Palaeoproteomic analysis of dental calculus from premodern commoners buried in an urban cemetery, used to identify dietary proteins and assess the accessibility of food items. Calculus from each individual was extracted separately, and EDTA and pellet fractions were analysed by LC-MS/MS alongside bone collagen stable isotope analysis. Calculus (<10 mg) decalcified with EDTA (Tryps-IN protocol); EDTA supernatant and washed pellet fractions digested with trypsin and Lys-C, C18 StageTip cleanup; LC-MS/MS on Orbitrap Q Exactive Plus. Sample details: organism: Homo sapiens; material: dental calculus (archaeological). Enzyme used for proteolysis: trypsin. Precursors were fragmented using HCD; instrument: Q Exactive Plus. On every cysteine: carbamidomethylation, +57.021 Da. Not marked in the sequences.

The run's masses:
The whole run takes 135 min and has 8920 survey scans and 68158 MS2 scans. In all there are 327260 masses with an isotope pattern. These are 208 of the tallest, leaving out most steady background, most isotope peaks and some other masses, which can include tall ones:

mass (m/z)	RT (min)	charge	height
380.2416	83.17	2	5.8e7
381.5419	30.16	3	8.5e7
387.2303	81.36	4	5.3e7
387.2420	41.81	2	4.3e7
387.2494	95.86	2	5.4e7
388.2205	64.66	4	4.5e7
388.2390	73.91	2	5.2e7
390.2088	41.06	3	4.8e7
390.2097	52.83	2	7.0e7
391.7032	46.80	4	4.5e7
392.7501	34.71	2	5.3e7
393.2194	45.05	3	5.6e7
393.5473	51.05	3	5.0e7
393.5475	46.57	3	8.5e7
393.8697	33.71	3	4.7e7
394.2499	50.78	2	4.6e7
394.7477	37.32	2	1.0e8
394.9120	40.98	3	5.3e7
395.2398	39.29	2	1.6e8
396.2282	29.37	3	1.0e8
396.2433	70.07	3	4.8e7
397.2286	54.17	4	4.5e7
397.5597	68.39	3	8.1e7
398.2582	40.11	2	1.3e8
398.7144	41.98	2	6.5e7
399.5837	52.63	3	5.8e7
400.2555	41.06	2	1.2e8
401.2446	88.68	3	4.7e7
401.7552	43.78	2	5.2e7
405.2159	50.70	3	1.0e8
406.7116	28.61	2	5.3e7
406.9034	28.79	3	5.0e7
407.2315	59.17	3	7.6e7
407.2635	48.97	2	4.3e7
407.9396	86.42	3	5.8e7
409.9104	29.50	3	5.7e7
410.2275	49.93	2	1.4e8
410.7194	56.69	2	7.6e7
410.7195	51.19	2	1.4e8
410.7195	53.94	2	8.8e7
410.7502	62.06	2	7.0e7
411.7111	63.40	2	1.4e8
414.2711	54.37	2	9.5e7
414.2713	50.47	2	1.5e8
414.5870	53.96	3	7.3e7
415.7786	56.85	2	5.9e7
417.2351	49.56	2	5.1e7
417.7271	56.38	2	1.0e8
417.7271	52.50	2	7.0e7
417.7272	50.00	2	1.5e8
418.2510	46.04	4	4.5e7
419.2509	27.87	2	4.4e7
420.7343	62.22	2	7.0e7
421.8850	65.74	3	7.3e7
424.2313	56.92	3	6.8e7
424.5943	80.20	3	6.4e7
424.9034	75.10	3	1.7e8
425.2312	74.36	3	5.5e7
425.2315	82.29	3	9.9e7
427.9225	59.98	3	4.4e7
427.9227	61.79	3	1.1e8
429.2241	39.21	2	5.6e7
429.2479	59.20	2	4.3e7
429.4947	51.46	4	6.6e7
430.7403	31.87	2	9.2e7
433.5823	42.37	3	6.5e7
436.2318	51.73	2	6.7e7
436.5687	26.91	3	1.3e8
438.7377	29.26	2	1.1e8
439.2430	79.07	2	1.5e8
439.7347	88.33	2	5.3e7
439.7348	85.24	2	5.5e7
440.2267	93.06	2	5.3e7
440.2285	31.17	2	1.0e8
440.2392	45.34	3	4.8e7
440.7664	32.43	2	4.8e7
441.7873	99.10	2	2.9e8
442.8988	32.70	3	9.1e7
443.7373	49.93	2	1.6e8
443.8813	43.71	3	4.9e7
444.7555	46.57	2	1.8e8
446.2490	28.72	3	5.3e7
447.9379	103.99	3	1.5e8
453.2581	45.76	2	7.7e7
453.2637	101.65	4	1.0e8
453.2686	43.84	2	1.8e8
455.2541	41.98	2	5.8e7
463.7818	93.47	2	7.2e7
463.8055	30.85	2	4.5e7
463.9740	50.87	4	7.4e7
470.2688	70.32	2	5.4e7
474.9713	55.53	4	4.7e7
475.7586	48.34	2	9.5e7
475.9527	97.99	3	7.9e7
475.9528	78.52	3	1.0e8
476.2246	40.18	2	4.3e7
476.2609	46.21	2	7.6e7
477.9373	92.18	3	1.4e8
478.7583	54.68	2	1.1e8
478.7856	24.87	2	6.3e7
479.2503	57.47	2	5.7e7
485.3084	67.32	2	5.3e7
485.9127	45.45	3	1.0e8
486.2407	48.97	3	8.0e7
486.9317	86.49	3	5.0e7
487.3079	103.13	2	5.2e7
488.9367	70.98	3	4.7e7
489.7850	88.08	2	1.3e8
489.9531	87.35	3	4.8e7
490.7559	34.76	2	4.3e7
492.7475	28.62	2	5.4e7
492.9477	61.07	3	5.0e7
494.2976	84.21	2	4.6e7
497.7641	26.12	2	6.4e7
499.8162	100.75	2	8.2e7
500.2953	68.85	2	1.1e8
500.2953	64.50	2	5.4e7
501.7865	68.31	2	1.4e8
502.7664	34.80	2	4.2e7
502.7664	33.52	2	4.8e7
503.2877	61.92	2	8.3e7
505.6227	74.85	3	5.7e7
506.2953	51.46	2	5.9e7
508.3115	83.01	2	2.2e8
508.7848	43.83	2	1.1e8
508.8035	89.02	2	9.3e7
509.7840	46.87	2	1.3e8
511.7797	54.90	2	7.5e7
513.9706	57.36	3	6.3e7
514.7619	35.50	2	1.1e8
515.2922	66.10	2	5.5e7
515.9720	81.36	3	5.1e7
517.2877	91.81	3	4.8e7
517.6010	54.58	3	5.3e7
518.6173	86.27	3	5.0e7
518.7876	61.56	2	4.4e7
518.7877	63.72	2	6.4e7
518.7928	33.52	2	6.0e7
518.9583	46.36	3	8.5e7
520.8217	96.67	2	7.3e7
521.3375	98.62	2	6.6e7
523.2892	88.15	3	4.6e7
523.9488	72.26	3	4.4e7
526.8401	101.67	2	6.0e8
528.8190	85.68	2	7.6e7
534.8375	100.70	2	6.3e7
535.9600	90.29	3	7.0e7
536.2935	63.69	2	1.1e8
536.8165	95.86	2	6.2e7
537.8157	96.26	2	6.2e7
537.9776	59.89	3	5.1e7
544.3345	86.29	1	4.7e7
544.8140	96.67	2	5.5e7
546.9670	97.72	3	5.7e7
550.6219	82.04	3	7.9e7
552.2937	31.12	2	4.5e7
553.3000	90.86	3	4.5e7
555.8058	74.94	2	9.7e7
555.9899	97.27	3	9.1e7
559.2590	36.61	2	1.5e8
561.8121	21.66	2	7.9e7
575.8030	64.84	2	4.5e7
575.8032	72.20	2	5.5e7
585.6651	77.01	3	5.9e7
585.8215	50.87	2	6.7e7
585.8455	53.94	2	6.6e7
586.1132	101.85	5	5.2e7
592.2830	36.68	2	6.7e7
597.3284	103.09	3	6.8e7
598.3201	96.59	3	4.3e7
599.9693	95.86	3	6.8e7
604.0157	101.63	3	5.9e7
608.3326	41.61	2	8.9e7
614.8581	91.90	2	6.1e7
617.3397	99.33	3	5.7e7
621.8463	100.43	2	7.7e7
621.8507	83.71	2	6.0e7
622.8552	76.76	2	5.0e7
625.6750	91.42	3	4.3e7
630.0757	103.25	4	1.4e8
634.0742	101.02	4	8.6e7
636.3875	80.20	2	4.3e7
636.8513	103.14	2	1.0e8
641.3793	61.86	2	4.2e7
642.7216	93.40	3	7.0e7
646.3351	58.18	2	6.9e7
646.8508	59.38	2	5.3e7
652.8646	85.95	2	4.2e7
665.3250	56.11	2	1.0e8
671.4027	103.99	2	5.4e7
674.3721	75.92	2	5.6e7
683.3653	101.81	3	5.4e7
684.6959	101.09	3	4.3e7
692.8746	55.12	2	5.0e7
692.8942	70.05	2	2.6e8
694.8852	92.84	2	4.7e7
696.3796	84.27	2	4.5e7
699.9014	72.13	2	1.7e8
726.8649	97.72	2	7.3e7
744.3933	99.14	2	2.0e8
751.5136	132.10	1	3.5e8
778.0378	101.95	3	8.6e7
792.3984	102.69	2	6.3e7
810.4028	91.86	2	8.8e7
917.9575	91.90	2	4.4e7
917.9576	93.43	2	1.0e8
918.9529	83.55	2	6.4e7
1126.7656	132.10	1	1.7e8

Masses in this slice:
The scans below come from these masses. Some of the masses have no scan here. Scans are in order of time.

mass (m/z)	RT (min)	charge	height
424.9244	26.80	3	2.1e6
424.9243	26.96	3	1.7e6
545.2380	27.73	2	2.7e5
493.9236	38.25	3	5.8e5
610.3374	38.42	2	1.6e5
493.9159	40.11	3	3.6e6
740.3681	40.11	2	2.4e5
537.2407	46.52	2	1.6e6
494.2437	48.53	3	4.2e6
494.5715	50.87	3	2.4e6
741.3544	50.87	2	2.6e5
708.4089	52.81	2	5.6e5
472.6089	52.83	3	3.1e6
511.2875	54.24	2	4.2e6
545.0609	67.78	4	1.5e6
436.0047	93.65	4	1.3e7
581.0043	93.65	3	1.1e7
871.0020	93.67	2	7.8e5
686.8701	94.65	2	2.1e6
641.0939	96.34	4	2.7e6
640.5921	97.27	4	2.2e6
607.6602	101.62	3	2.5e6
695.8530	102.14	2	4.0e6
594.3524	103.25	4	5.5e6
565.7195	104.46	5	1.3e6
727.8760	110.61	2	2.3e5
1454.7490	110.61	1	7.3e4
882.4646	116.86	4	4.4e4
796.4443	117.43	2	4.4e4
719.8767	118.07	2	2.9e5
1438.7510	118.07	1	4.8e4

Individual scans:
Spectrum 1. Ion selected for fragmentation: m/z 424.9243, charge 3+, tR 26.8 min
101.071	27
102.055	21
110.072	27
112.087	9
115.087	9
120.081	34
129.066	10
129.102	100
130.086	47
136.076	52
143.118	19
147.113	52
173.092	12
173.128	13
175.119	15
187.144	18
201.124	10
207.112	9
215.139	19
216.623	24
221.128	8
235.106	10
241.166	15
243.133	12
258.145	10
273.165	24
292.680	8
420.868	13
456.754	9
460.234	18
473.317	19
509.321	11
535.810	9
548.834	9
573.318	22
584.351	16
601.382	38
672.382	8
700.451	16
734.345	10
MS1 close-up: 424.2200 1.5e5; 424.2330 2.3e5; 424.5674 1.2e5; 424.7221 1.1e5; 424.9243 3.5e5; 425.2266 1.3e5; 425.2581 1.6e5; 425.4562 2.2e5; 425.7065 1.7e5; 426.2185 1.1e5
Rank 1: GM(ox)RVIVQGRLK (0.99)
Explained peaks:
  129.102 y(1)-H2O
  147.113 y(1)
  130.086 y(1)-NH3
  601.382 y(5)
  101.071 imm. Q
  573.318 b(5)
  473.317 y(4)
  460.234 b(4)
  700.451 y(6)
  584.351 y(5)-NH3
  509.321 b(5)-CH4SO
  112.087 imm. R-NH3
  292.680 y(5)-NH3^2
  672.382 b(6)

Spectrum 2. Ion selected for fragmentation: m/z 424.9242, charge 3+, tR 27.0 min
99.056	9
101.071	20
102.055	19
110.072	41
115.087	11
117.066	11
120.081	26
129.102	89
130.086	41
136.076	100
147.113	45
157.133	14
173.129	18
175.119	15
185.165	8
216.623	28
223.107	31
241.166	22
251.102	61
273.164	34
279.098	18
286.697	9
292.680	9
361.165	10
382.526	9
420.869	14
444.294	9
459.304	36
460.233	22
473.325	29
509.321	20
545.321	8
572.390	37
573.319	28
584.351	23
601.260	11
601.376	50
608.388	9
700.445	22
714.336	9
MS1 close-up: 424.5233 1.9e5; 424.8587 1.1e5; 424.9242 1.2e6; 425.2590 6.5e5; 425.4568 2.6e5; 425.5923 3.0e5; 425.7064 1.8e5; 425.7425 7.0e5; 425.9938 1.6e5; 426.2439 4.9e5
The same precursor as scan 1 and at about the same time. Shared peaks include scan 1's b(4), b(5), y(1), y(5) and y(6).
Rank 1: GM(ox)RVIVQGRLK (0.99)
Explained peaks:
  129.102 y(1)-H2O
  601.376 y(5)
  147.113 y(1)
  130.086 y(1)-NH3
  573.319 b(5)
  584.351 y(5)-NH3
  700.445 y(6)
  460.233 b(4)
  101.071 imm. Q
  509.321 b(5)-CH4SO
  361.165 b(3)
  608.388 b(6)-CH4SO
  292.680 y(5)-NH3^2
  545.321 a(5)

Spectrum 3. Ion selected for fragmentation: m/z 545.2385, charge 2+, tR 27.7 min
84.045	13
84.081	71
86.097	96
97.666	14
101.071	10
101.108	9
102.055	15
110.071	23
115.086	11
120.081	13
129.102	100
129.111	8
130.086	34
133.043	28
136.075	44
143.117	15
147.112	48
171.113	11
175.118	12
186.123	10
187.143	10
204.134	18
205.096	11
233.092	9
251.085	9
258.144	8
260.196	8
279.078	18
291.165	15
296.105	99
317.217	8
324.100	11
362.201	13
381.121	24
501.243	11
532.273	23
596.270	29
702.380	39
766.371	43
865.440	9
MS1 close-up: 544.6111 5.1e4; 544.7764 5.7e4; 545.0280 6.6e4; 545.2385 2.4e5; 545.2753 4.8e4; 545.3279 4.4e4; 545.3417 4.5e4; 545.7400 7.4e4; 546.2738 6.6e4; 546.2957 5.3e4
Rank 1: CYGISM(ox)ASGK (0.99)
Explained peaks:
  129.102 y(1)-H2O
  296.105 a(2)
  86.097 imm. L/I
  84.081 imm. K-NH3
  147.112 y(1)
  136.075 imm. Y
  766.371 y(8)
  702.380 y(8)-CH4SO
  130.086 y(1)-NH3
  596.270 y(6)
  133.043 a(1)
  381.121 b(3)
  532.273 y(6)-CH4SO
  204.134 y(2)
  143.117 int. GI-CO
  291.165 y(3)
  362.201 y(4)
  171.113 int. GI
  324.100 b(2)
  186.123 y(2)-H2O
  101.108 imm. K
  865.440 y(9)-CH4SO
  258.144 int. GIS

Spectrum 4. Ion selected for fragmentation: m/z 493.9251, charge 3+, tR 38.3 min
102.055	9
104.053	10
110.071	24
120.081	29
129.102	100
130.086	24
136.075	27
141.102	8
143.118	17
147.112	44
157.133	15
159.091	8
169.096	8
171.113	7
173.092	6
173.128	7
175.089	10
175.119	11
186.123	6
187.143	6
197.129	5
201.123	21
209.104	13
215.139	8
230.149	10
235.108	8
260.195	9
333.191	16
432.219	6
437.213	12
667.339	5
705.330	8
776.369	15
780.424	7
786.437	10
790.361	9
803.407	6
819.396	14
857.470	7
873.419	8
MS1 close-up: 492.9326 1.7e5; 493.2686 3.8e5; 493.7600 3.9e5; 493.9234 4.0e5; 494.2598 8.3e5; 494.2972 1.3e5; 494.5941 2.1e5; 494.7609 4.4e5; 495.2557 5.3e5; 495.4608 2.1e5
Rank 1: TKQPPEHLTDWK (0.90)
Explained peaks:
  129.102 y(1)-H2O
  147.112 y(1)
  110.071 imm. H
  130.086 y(1)-NH3
  333.191 y(2)
  230.149 b(2)
  102.055 imm. E
  159.091 imm. W
  667.339 b(11)^2

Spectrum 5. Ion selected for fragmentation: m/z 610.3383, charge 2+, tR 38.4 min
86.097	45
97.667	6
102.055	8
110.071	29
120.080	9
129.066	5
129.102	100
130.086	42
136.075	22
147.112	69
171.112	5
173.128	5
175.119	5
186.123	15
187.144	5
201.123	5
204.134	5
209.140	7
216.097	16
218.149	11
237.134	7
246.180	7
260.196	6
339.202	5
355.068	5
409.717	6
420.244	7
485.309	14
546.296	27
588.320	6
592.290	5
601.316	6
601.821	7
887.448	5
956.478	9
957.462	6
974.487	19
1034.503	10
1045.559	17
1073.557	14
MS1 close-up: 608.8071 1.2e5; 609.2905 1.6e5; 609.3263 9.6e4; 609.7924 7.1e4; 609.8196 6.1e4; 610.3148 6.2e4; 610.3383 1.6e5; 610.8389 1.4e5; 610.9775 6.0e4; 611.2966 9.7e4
Rank 1: TNVDRTISSVK (0.99)
Explained peaks:
  129.102 y(1)-H2O
  147.112 y(1)
  86.097 imm. L/I
  130.086 y(1)-NH3
  974.487 b(9)
  1045.559 a(10)
  216.097 b(2)
  1073.557 b(10)
  956.478 b(9)-H2O
  420.244 y(4)
  246.180 y(2)
  601.821 p-NH3^2
  957.462 b(9)-NH3
  887.448 b(8)
  201.123 int. IS
  173.128 int. IS-CO

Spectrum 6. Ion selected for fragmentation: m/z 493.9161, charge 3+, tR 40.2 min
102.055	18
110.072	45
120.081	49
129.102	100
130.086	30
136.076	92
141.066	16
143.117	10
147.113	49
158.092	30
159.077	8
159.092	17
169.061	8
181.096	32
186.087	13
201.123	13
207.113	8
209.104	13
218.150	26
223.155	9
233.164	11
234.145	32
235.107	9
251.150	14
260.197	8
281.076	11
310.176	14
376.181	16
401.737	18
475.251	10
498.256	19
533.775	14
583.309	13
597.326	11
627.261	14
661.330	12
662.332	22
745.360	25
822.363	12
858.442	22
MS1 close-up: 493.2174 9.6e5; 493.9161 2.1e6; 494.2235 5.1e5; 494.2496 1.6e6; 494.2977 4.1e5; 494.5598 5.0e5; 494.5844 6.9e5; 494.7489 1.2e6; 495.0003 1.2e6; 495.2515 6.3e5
Rank 1: NAEVAHIFNHEAK (0.99)
Explained peaks:
  129.102 y(1)-H2O
  120.081 imm. F
  147.113 y(1)
  110.072 imm. H
  130.086 y(1)-NH3
  158.092 a(2)
  218.150 y(2)
  745.360 y(6)
  858.442 y(7)
  498.256 y(8)^2
  102.055 imm. E
  533.775 y(9)^2
  583.309 y(10)^2
  186.087 b(2)
  201.123 y(2)-NH3
  169.061 b(2)-NH3

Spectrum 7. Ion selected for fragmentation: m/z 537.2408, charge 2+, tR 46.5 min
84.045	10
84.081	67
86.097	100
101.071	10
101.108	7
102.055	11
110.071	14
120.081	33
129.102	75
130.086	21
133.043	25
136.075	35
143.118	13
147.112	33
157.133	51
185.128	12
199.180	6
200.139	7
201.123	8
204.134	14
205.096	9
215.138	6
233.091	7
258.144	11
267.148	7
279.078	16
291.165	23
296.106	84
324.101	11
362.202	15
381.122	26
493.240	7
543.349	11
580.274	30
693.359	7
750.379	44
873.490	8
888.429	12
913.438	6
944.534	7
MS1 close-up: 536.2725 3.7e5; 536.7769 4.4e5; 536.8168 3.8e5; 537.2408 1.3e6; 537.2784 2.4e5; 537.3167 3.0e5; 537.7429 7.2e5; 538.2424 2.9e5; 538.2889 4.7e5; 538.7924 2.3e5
Compared with scan 3, the neutral mass is about 16.00 Da lighter. Recurring here: that scan's b(2), b(3), y(1), y(2), y(3) and y(4). Moved by the same mass: scan 3's y(6) to 580.274, y(8) to 750.379.
Rank 1: CYGISMASGK (0.99)
Explained peaks:
  86.097 imm. L/I
  296.106 a(2)
  129.102 y(1)-H2O
  84.081 imm. K-NH3
  750.379 y(8)
  136.075 imm. Y
  147.112 y(1)
  580.274 y(6)
  381.122 b(3)
  133.043 a(1)
  291.165 y(3)
  130.086 y(1)-NH3
  362.202 y(4)
  204.134 y(2)
  258.144 int. GIS
  324.101 b(2)
  201.123 int. IS
  693.359 y(7)
  493.240 y(5)
  101.108 imm. K
  913.438 y(9)

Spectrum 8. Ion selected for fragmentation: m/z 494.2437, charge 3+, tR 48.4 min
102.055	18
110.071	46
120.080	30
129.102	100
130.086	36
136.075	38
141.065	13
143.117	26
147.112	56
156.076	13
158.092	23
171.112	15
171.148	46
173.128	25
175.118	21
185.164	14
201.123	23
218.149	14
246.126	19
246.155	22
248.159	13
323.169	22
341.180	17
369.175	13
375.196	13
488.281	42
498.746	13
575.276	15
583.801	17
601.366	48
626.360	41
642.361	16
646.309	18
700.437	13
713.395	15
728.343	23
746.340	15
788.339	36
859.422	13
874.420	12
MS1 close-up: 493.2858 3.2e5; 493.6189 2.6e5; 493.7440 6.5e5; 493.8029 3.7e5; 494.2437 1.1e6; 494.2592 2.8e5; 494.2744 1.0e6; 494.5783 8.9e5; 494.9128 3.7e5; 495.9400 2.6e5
Against scan 6, this peptide measures about 0.98 Da heavier. The peaks in common include scan 6's y(1) and y(2). Shifted by that mass, divided by the ion's charge: scan 6's y(6) to 746.340, y(7) to 859.422, y(8)^2 to 498.746, y(10)^2 to 583.801.
Rank 1: NAEVAHIFN(deam)HEAK (0.90)
Explained peaks:
  129.102 y(1)-H2O
  147.112 y(1)
  110.071 imm. H
  130.086 y(1)-NH3
  120.080 imm. F
  158.092 a(2)
  201.123 y(2)-NH3
  728.343 y(6)-H2O
  102.055 imm. E
  583.801 y(10)^2
  746.340 y(6)
  218.149 y(2)
  498.746 y(8)^2
  859.422 y(7)

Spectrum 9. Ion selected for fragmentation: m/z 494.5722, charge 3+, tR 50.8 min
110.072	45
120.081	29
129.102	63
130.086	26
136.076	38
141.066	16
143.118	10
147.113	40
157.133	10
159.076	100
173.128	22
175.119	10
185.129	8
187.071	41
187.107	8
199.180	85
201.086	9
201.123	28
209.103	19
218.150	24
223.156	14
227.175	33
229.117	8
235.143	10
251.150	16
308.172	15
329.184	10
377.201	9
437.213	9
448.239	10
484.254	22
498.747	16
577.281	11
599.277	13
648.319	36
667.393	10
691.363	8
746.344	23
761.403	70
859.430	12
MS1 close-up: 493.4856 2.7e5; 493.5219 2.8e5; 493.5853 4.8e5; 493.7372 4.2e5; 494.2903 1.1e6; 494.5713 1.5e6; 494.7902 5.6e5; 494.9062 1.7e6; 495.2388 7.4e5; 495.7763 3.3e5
Against scan 8, the neutral mass is about 0.99 Da heavier. The peaks in common include that scan's y(1), y(2), y(6), y(7) and y(8)^2.
Rank 1: N(deam)AEVAHIFN(deam)HEAK (0.98)
Explained peaks:
  159.076 a(2)
  129.102 y(1)-H2O
  110.072 imm. H
  187.071 b(2)
  147.113 y(1)
  648.319 y(11)^2
  120.081 imm. F
  201.123 y(2)-NH3
  130.086 y(1)-NH3
  218.150 y(2)
  746.344 y(6)
  484.254 y(4)
  209.103 int. AH
  251.150 int. HI
  498.747 y(8)^2
  308.172 int. VAH
  223.156 int. HI-CO
  599.277 y(5)
  859.430 y(7)
  329.184 y(3)-H2O
  437.213 int. EVAH
  201.086 int. AE
  229.117 int. EV

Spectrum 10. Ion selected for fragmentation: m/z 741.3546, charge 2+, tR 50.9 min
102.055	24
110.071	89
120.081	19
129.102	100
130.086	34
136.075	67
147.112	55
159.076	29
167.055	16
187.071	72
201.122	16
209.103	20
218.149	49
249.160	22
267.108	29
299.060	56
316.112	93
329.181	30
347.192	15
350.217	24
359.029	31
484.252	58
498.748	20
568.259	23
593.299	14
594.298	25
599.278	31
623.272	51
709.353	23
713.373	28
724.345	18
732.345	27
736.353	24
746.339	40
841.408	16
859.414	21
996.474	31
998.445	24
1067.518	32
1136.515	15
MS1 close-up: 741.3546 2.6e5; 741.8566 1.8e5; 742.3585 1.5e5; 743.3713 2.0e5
The same neutral mass as scan 9, at another charge and at about the same time. Shared peaks include scan 9's b(2), y(1), y(2), y(4), y(5), y(6) and y(8)^2.
Rank 1: N(deam)AEVAHIFN(deam)HEAK (0.99)
Explained peaks:
  129.102 y(1)-H2O
  316.112 b(3)
  110.071 imm. H
  187.071 b(2)
  484.252 y(4)
  147.112 y(1)
  623.272 b(6)
  218.149 y(2)
  746.339 y(6)
  130.086 y(1)-NH3
  1067.518 y(9)
  599.278 y(5)
  996.474 y(8)
  329.181 y(3)-H2O
  159.076 a(2)
  267.108 int. HE
  732.345 p-H2O^2
  998.445 b(9)
  736.353 b(7)
  102.055 imm. E
  568.259 b(10)^2
  498.748 y(8)^2
  209.103 int. AH
  120.081 imm. F
  201.122 y(2)-NH3
  841.408 y(7)-H2O
  347.192 y(3)

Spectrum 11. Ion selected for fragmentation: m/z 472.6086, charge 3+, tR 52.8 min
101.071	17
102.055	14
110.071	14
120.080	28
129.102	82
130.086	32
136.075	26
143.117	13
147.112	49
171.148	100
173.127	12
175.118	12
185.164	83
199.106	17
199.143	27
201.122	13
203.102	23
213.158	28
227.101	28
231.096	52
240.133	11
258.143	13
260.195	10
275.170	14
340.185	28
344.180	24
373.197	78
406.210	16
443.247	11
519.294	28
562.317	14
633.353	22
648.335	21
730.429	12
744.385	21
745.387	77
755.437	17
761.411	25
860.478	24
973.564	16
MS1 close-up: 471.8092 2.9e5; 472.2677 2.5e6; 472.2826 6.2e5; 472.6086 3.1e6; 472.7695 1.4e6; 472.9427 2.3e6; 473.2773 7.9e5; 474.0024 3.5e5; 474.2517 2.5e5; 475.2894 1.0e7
Rank 1: IVTELVQATGEKK (0.99)
Explained peaks:
  185.164 a(2)
  129.102 y(1)-H2O
  147.112 y(1)
  130.086 y(1)-NH3
  213.158 b(2)
  761.411 y(7)
  860.478 y(8)
  344.180 int. TEL
  633.353 y(6)
  744.385 y(7)-NH3
  101.071 imm. Q
  973.564 y(9)
  562.317 y(5)
  102.055 imm. E
  443.247 b(4)

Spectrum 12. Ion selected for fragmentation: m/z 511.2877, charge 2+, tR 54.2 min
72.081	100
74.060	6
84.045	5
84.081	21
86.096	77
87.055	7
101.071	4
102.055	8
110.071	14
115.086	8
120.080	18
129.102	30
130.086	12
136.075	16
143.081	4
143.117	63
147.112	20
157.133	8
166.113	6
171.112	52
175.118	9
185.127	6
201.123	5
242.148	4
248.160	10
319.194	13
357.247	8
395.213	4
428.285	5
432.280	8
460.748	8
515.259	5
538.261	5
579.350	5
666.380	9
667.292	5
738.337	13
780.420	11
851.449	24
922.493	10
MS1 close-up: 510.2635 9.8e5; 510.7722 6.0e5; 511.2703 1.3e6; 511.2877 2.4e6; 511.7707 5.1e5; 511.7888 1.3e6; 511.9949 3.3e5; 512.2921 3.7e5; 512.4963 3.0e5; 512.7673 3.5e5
Rank 1: VAANSFLATK (0.99)
Explained peaks:
  72.081 imm. V
  86.096 imm. L/I
  143.117 a(2)
  171.112 b(2)
  129.102 y(1)-H2O
  851.449 y(8)
  84.081 imm. K-NH3
  147.112 y(1)
  120.080 imm. F
  319.194 y(3)
  130.086 y(1)-NH3
  780.420 y(7)
  922.493 y(9)
  248.160 y(2)
  666.380 y(6)
  432.280 y(4)
  115.086 int. AA-CO
  157.133 int. LA-CO
  87.055 imm. N
  185.127 int. LA
  74.060 imm. T
  579.350 y(5)
  143.081 int. AA
  242.148 b(3)

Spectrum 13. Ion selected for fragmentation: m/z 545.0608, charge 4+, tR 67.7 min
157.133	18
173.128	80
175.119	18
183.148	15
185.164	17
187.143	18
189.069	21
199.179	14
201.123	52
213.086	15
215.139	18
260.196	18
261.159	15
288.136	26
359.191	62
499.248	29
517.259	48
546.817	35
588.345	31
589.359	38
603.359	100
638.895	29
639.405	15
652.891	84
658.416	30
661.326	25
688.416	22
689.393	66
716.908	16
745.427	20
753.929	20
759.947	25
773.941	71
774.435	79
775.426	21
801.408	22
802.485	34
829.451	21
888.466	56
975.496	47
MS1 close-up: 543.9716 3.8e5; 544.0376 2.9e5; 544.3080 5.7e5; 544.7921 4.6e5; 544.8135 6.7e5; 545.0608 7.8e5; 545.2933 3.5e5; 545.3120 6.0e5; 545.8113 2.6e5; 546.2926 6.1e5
Rank 1: ELRQRPNVVIVAGGGIGTPDK via the M+1 peak (0.90)
Explained peaks:
  603.359 b(10)^2
  652.891 b(11)^2
  773.941 b(15)^2
  359.191 y(3)
  517.259 y(5)
  546.817 b(9)^2
  499.248 y(5)-H2O
  688.416 b(12)^2
  801.408 y(9)
  745.427 b(14)^2
  215.139 a(2)

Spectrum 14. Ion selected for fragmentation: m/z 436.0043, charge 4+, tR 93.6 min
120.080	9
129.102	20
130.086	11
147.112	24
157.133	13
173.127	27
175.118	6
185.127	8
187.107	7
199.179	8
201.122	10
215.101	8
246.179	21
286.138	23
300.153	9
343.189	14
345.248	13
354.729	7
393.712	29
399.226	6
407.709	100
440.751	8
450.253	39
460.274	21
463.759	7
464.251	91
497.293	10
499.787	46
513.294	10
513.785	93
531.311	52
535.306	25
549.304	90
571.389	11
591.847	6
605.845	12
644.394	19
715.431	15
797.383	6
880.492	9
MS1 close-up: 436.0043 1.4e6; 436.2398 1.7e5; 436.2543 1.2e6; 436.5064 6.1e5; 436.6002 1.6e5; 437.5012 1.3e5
Rank 1: SRGRVEELVALADVVK (0.99)
Explained peaks:
  407.709 b(7)^2
  513.785 b(9)^2
  464.251 b(8)^2
  549.304 b(10)^2
  531.311 y(5)
  173.127 y(3)^2
  147.112 y(1)
  286.138 int. ADV
  460.274 y(4)
  246.179 y(2)
  129.102 y(1)-H2O
  644.394 y(6)
  715.431 y(7)
  343.189 b(6)^2
  157.133 int. AL-CO
  345.248 y(3)
  605.845 b(11)^2
  130.086 y(1)-NH3
  300.153 int. LAD
  215.101 int. DV
  185.127 int. AL
  187.107 int. DV-CO
  797.383 b(7)-NH3

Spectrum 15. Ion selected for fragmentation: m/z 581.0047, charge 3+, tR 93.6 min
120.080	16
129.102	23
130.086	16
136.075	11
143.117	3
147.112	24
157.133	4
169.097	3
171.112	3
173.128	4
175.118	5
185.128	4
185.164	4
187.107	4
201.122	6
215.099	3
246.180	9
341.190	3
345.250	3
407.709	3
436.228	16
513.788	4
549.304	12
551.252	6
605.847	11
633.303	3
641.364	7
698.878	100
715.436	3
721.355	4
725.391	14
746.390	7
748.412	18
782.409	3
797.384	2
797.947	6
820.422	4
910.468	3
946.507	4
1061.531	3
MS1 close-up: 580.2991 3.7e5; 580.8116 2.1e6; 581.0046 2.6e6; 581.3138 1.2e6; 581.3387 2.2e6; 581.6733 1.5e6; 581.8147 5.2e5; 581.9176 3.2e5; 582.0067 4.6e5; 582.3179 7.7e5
The same neutral mass as scan 14, in a different charge state and at about the same time. Shared peaks include scan 14's b(9)^2, b(10)^2, b(11)^2, y(1), y(2), y(3), y(3)^2 and y(7).
Rank 1: SRGRVEELVALADVVK (0.99)
Explained peaks:
  698.878 b(13)^2
  147.112 y(1)
  129.102 y(1)-H2O
  748.412 b(14)^2
  130.086 y(1)-NH3
  549.304 b(10)^2
  605.847 b(11)^2
  246.180 y(2)
  641.364 b(12)^2
  797.947 b(15)^2
  157.133 int. AL-CO
  513.788 b(9)^2
  173.128 y(3)^2
  185.128 int. AL
  171.112 int. VA
  345.250 y(3)
  143.117 int. VA-CO
  910.468 b(8)-NH3
  715.436 y(7)
  407.709 b(7)^2
  797.384 b(7)-NH3

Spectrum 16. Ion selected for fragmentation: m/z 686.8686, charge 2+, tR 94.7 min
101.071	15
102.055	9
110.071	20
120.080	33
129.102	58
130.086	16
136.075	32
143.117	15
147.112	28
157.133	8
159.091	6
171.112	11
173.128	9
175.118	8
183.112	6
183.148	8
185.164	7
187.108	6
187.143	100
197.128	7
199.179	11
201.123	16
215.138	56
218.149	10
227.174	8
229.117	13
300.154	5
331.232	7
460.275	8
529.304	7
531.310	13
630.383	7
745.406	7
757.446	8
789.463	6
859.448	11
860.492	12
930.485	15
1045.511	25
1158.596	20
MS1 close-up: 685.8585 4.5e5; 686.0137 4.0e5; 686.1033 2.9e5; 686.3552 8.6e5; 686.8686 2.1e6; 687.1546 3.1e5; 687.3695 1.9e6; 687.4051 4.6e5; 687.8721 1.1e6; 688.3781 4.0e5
Rank 1: TLLDANDVAELAK (0.99)
Explained peaks:
  187.143 a(2)
  129.102 y(1)-H2O
  215.138 b(2)
  147.112 y(1)
  1045.511 y(10)
  1158.596 y(11)
  130.086 y(1)-NH3
  201.123 y(2)-NH3
  930.485 y(9)
  143.117 int. VA-CO
  531.310 y(5)
  229.117 int. LD
  171.112 int. VA
  859.448 y(8)
  199.179 int. LL-CO
  218.149 y(2)
  102.055 imm. E
  227.174 int. LL
  460.275 y(4)
  630.383 y(6)
  745.406 y(7)
  197.128 b(2)-H2O
  331.232 y(3)
  300.154 int. LDA

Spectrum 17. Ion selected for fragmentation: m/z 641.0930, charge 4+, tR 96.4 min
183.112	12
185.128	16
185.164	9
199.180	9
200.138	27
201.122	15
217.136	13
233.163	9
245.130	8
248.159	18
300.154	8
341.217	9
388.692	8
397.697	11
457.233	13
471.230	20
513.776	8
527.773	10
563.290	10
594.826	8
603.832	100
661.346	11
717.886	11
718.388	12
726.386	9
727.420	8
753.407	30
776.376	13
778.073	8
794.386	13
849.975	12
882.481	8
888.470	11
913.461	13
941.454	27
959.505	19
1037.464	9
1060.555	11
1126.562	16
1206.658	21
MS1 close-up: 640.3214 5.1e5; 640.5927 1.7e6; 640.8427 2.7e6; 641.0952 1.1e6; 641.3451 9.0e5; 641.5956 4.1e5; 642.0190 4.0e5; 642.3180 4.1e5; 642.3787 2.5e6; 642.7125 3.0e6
Rank 1: NLHRDGTFIALDPNIRPFYATK via the M+2 peak (0.90)
Explained peaks:
  603.832 y(10)^2
  753.407 y(13)^2
  941.454 b(8)
  200.138 a(2)
  1206.658 y(10)
  471.230 b(8)^2
  248.159 y(2)
  185.128 int. IA
  776.376 b(7)-H2O
  794.386 b(7)
  913.461 a(8)
  718.388 y(12)^2 M+1
  717.886 y(12)^2
  397.697 b(7)^2
  661.346 y(11)^2
  527.773 b(9)^2
  563.290 b(10)^2
  726.386 y(6)
  594.826 y(10)-H2O^2
  388.692 b(7)-H2O^2
  778.073 y(20)^3
  300.154 int. ALD
  882.481 y(7)

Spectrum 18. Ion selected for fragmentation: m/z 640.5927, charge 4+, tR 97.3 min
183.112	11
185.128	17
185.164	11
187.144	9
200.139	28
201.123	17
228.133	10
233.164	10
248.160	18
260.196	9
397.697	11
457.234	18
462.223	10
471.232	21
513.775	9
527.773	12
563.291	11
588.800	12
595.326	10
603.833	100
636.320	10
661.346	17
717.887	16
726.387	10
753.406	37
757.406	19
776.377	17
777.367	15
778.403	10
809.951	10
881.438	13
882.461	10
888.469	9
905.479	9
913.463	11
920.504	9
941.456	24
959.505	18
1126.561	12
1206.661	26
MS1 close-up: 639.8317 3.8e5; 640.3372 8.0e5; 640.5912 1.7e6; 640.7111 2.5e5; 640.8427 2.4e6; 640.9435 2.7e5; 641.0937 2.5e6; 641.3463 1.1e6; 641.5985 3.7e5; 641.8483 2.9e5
Rank 1: NLHRDGTFIALDPNIRPFYATK (0.90)
Explained peaks:
  603.833 y(10)^2
  753.406 y(13)^2
  200.139 a(2)
  1206.661 y(10)
  941.456 b(8)
  471.232 b(8)^2
  248.160 y(2)
  185.128 int. IA
  661.346 y(11)^2
  776.377 b(7)-H2O
  717.887 y(12)^2
  777.367 b(7)-NH3
  527.773 b(9)^2
  397.697 b(7)^2
  563.291 b(10)^2
  913.463 a(8)
  462.223 b(8)-H2O^2
  726.387 y(6)
  228.133 b(2)
  636.320 b(5)
  595.326 y(10)-NH3^2
  809.951 y(14)^2

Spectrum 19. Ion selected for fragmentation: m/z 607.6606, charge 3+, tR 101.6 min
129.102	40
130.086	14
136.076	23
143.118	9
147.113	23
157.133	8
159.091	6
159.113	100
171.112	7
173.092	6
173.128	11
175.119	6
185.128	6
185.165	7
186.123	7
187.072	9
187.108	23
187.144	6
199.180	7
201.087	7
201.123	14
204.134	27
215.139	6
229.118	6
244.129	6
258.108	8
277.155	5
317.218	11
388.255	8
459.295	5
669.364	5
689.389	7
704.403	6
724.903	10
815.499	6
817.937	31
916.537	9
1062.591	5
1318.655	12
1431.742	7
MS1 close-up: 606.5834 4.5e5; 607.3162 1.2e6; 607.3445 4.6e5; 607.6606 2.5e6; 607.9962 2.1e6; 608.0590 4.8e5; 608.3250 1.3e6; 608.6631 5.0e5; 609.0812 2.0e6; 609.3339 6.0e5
Rank 1: SVGEAMALGRNYIAALGK (0.99)
Explained peaks:
  159.113 y(3)^2
  129.102 y(1)-H2O
  817.937 y(16)^2
  204.134 y(2)
  136.076 imm. Y
  187.108 b(2)
  147.113 y(1)
  130.086 y(1)-NH3
  317.218 y(3)
  724.903 y(14)^2
  143.118 int. LG-CO
  187.072 int. GE
  388.255 y(4)
  157.133 int. AL-CO
  258.108 int. GEA
  186.123 y(2)-H2O
  201.087 int. EA
  689.389 y(13)^2
  171.112 int. LG
  173.092 int. EA-CO
  244.129 b(3)
  185.128 int. AL
  277.155 int. YI
  459.295 y(5)

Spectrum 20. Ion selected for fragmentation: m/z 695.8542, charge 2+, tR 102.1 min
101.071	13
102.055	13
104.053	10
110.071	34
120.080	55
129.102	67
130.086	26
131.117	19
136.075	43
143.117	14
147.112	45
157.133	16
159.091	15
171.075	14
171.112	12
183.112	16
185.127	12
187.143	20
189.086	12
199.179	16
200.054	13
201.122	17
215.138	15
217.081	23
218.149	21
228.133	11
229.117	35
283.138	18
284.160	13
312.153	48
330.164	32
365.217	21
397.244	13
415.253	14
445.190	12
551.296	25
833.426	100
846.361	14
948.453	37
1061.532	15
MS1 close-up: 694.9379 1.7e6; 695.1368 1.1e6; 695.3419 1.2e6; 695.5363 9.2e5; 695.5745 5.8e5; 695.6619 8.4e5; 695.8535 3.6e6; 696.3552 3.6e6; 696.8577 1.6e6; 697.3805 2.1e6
Rank 1: LDTIN(deam)PGQWFAK (0.99)
Explained peaks:
  833.426 y(7)
  129.102 y(1)-H2O
  120.080 imm. F
  312.153 b(3)-H2O
  147.112 y(1)
  948.453 y(8)
  229.117 b(2)
  330.164 b(3)
  130.086 y(1)-NH3
  551.296 y(4)
  217.081 int. DT
  218.149 y(2)
  365.217 y(3)
  187.143 int. TI-CO
  283.138 int. PGQ
  201.122 a(2)
  1061.532 y(9)
  215.138 int. TI
  159.091 imm. W
  101.071 imm. Q
  445.190 int. DTIN(deam)
  189.086 int. DT-CO

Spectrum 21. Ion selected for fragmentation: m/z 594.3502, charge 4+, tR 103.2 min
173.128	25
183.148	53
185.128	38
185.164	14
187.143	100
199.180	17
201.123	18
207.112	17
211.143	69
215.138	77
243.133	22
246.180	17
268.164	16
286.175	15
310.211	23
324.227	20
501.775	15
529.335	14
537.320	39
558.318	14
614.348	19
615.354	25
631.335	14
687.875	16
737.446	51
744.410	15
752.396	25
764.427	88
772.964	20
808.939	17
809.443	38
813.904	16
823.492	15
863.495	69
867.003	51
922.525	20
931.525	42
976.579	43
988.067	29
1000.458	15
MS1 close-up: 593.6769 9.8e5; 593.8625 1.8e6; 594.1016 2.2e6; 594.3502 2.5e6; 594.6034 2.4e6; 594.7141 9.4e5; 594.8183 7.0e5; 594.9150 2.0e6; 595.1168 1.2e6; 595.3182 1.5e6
Rank 1: AITLLESTAPAHRVLAQELLVK via the M+1 peak (0.90)
Explained peaks:
  737.446 y(13)^2
  867.003 y(16)^2
  931.525 y(17)^2
  185.128 b(2)
  988.067 y(18)^2
  922.525 y(17)-H2O^2
  772.964 y(14)^2
  246.180 y(2)
  268.164 b(3)-H2O
  823.492 y(15)^2
  286.175 b(3)

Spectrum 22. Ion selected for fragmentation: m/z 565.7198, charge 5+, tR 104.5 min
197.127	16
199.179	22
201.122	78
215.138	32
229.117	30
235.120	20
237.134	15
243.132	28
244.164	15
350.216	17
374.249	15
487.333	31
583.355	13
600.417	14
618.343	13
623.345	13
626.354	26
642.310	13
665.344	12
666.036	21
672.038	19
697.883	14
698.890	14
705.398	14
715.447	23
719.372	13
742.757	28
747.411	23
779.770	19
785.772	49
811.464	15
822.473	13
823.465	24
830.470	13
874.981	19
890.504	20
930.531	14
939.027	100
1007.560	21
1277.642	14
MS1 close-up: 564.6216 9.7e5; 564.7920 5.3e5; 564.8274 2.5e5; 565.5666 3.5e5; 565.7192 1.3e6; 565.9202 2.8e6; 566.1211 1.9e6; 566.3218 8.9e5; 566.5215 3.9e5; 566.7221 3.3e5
Rank 1: GLADLELVHPHLSRLELTN(deam)DILARK (0.80) / none of these (0.20)
Explained peaks:
  939.027 y(16)^2
  201.122 int. LS
  785.772 y(20)^3
  215.138 int. LT
  487.333 y(4)
  229.117 int. DL
  243.132 int. LE
  742.757 y(19)^3
  626.354 y(16)^3
  823.465 y(21)^3
  715.447 y(6)
  1007.560 y(17)^2
  890.504 y(15)^2
  235.120 int. HP
  672.038 y(17)^3
  350.216 int. LVH
  197.127 int. LT-H2O
  374.249 y(3)
  237.134 int. VH
  600.417 y(5)
  830.470 y(7)

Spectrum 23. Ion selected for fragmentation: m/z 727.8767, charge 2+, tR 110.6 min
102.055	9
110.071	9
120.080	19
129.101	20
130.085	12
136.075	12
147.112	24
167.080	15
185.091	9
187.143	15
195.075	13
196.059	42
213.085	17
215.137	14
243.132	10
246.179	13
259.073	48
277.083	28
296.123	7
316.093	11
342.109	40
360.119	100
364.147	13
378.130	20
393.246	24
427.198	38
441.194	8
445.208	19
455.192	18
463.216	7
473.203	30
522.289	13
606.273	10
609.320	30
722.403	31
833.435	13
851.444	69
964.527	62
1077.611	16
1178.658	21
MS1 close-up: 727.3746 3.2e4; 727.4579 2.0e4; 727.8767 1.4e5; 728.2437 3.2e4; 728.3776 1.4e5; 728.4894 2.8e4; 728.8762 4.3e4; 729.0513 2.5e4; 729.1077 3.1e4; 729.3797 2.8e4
Rank 1: EM(ox)TLIELSEFVK (0.99)
Explained peaks:
  360.119 b(3)-H2O
  851.444 y(7)
  964.527 y(8)
  259.073 b(2)-H2O
  722.403 y(6)
  609.320 y(5)
  473.203 b(4)-H2O
  277.083 b(2)
  393.246 y(3)
  147.112 y(1)
  1178.658 y(10)
  378.130 b(3)
  129.101 y(1)-H2O
  120.080 imm. F
  213.085 b(2)-CH4SO
  1077.611 y(9)
  187.143 int. TL-CO
  215.137 int. TL
  364.147 int. SEF
  833.435 y(7)-H2O
  522.289 y(4)
  246.179 y(2)
  130.085 y(1)-NH3
  243.132 int. IE
  102.055 a(1)
  463.216 int. SEFV

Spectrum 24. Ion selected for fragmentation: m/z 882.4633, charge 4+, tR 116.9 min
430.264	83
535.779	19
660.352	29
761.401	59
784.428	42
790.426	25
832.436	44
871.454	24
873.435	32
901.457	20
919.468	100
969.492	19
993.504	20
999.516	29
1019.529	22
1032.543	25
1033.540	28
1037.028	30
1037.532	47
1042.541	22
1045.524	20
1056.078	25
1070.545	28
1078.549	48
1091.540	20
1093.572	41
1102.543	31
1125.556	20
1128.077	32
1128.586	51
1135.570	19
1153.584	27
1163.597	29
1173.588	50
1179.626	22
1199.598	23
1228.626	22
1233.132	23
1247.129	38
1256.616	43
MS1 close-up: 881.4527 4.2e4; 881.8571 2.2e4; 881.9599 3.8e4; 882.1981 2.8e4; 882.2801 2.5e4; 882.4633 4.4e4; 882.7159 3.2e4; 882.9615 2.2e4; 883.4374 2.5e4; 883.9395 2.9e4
Rank 1: AARIAATESQAEGIGLFRTELCFLSATTEPSVK via the M+2 peak (0.90)
Explained peaks:
  919.468 y(9)
  430.264 y(4)
  761.401 y(7)
  1173.588 b(22)^2
  1078.549 y(19)^2
  1037.532 b(20)^2 M+1
  832.436 y(8)
  1256.616 b(13)
  784.428 b(8)
  1093.572 b(21)^2
  1247.129 b(23)^2
  1037.028 b(20)^2
  660.352 y(6)
  1163.597 y(21)^2
  999.516 b(10)
  1070.545 b(11)
  1033.540 y(10) M+1
  1032.543 y(10)
  871.454 b(9)
  1199.598 b(12)
  1179.626 y(11)
  1228.626 a(13)
  993.504 y(17)^2
  901.457 y(9)-H2O
  535.779 b(11)^2

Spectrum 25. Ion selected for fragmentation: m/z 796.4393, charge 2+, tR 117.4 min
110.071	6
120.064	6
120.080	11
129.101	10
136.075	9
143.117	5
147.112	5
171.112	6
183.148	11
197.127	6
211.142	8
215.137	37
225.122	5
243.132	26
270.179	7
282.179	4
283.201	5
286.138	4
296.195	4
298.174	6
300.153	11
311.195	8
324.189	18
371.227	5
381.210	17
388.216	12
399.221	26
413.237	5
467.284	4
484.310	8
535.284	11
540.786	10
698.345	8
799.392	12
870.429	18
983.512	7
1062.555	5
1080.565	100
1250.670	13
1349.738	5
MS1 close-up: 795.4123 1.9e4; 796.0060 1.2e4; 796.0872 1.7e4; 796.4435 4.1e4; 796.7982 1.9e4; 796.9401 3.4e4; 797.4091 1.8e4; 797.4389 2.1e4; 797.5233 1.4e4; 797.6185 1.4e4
Rank 1: EIVGLPLATYFSGPK (0.99)
Explained peaks:
  1080.565 y(10)
  215.137 a(2)
  399.221 b(4)
  243.132 b(2)
  870.429 y(8)
  324.189 b(3)-H2O
  381.210 b(4)-H2O
  1250.670 y(12)
  799.392 y(7)
  388.216 y(4)
  120.080 imm. F
  183.148 int. LP-CO
  535.284 y(5)
  540.786 y(10)^2
  129.101 y(1)-H2O
  136.075 imm. Y
  698.345 y(6)
  211.142 int. LP
  983.512 y(9)
  270.179 int. IVG
  171.112 int. GL
  371.227 a(4)
  143.117 int. GL-CO
  147.112 y(1)
  1062.555 y(10)-H2O
  1349.738 y(13)
  225.122 b(2)-H2O
  282.179 int. PLA

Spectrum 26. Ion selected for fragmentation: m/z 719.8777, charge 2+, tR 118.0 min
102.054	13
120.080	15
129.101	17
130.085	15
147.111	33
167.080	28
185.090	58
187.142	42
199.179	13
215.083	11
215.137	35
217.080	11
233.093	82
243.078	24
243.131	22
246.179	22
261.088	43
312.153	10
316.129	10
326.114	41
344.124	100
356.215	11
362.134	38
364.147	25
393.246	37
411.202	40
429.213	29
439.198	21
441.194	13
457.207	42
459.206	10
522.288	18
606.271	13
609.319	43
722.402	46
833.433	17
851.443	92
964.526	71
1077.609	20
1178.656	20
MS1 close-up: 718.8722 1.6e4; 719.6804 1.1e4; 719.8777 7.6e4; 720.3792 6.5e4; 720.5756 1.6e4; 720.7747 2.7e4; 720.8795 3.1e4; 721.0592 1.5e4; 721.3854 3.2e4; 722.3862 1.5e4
Compared with scan 23, the neutral mass is about 16.00 Da lighter. Recurring here: that scan's y(3), y(4), y(5), y(6), y(7), y(8), y(9) and y(10). Shifted by that mass: that scan's b(2) to 261.088, b(3) to 362.134.
Rank 1: EMTLIELSEFVK (0.99)
Explained peaks:
  344.124 b(3)-H2O
  851.443 y(7)
  233.093 a(2)
  964.526 y(8)
  722.402 y(6)
  609.319 y(5)
  261.088 b(2)
  187.142 int. TL-CO
  457.207 b(4)-H2O
  362.134 b(3)
  393.246 y(3)
  215.137 int. TL
  147.111 y(1)
  364.147 int. SEF
  243.078 b(2)-H2O
  243.131 int. IE
  246.179 y(2)
  1077.609 y(9)
  1178.656 y(10)
  522.288 y(4)
  129.101 y(1)-H2O
  833.433 y(7)-H2O
  130.085 y(1)-NH3
  120.080 imm. F
  102.054 a(1)
  217.080 int. SE
  356.215 int. LIE
  459.206 int. ELSE

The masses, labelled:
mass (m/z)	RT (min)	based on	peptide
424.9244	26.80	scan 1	GM(ox)RVIVQGRLK
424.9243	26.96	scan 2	GM(ox)RVIVQGRLK
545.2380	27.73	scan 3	CYGISM(ox)ASGK
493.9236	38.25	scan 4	TKQPPEHLTDWK
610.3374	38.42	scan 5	TNVDRTISSVK
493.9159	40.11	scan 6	NAEVAHIFNHEAK
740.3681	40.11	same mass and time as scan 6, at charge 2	NAEVAHIFNHEAK
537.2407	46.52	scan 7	CYGISMASGK
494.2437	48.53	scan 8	NAEVAHIFN(deam)HEAK
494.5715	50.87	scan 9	N(deam)AEVAHIFN(deam)HEAK
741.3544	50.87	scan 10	N(deam)AEVAHIFN(deam)HEAK
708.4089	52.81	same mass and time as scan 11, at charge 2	IVTELVQATGEKK
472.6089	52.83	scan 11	IVTELVQATGEKK
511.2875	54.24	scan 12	VAANSFLATK
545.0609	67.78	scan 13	ELRQRPNVVIVAGGGIGTPDK via the M+1 peak
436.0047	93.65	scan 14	SRGRVEELVALADVVK
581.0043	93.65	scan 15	SRGRVEELVALADVVK
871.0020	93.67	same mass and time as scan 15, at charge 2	SRGRVEELVALADVVK
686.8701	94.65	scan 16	TLLDANDVAELAK
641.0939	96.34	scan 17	NLHRDGTFIALDPNIRPFYATK via the M+2 peak
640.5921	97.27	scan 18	NLHRDGTFIALDPNIRPFYATK
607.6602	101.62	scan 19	SVGEAMALGRNYIAALGK
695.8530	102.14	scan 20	LDTIN(deam)PGQWFAK
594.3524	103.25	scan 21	AITLLESTAPAHRVLAQELLVK via the M+1 peak
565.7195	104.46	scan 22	GLADLELVHPHLSRLELTN(deam)DILARK (uncertain)
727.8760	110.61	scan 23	EM(ox)TLIELSEFVK
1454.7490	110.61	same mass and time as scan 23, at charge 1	EM(ox)TLIELSEFVK
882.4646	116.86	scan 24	AARIAATESQAEGIGLFRTELCFLSATTEPSVK via the M+2 peak
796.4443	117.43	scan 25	EIVGLPLATYFSGPK
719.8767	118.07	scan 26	EMTLIELSEFVK
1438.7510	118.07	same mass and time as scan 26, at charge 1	EMTLIELSEFVK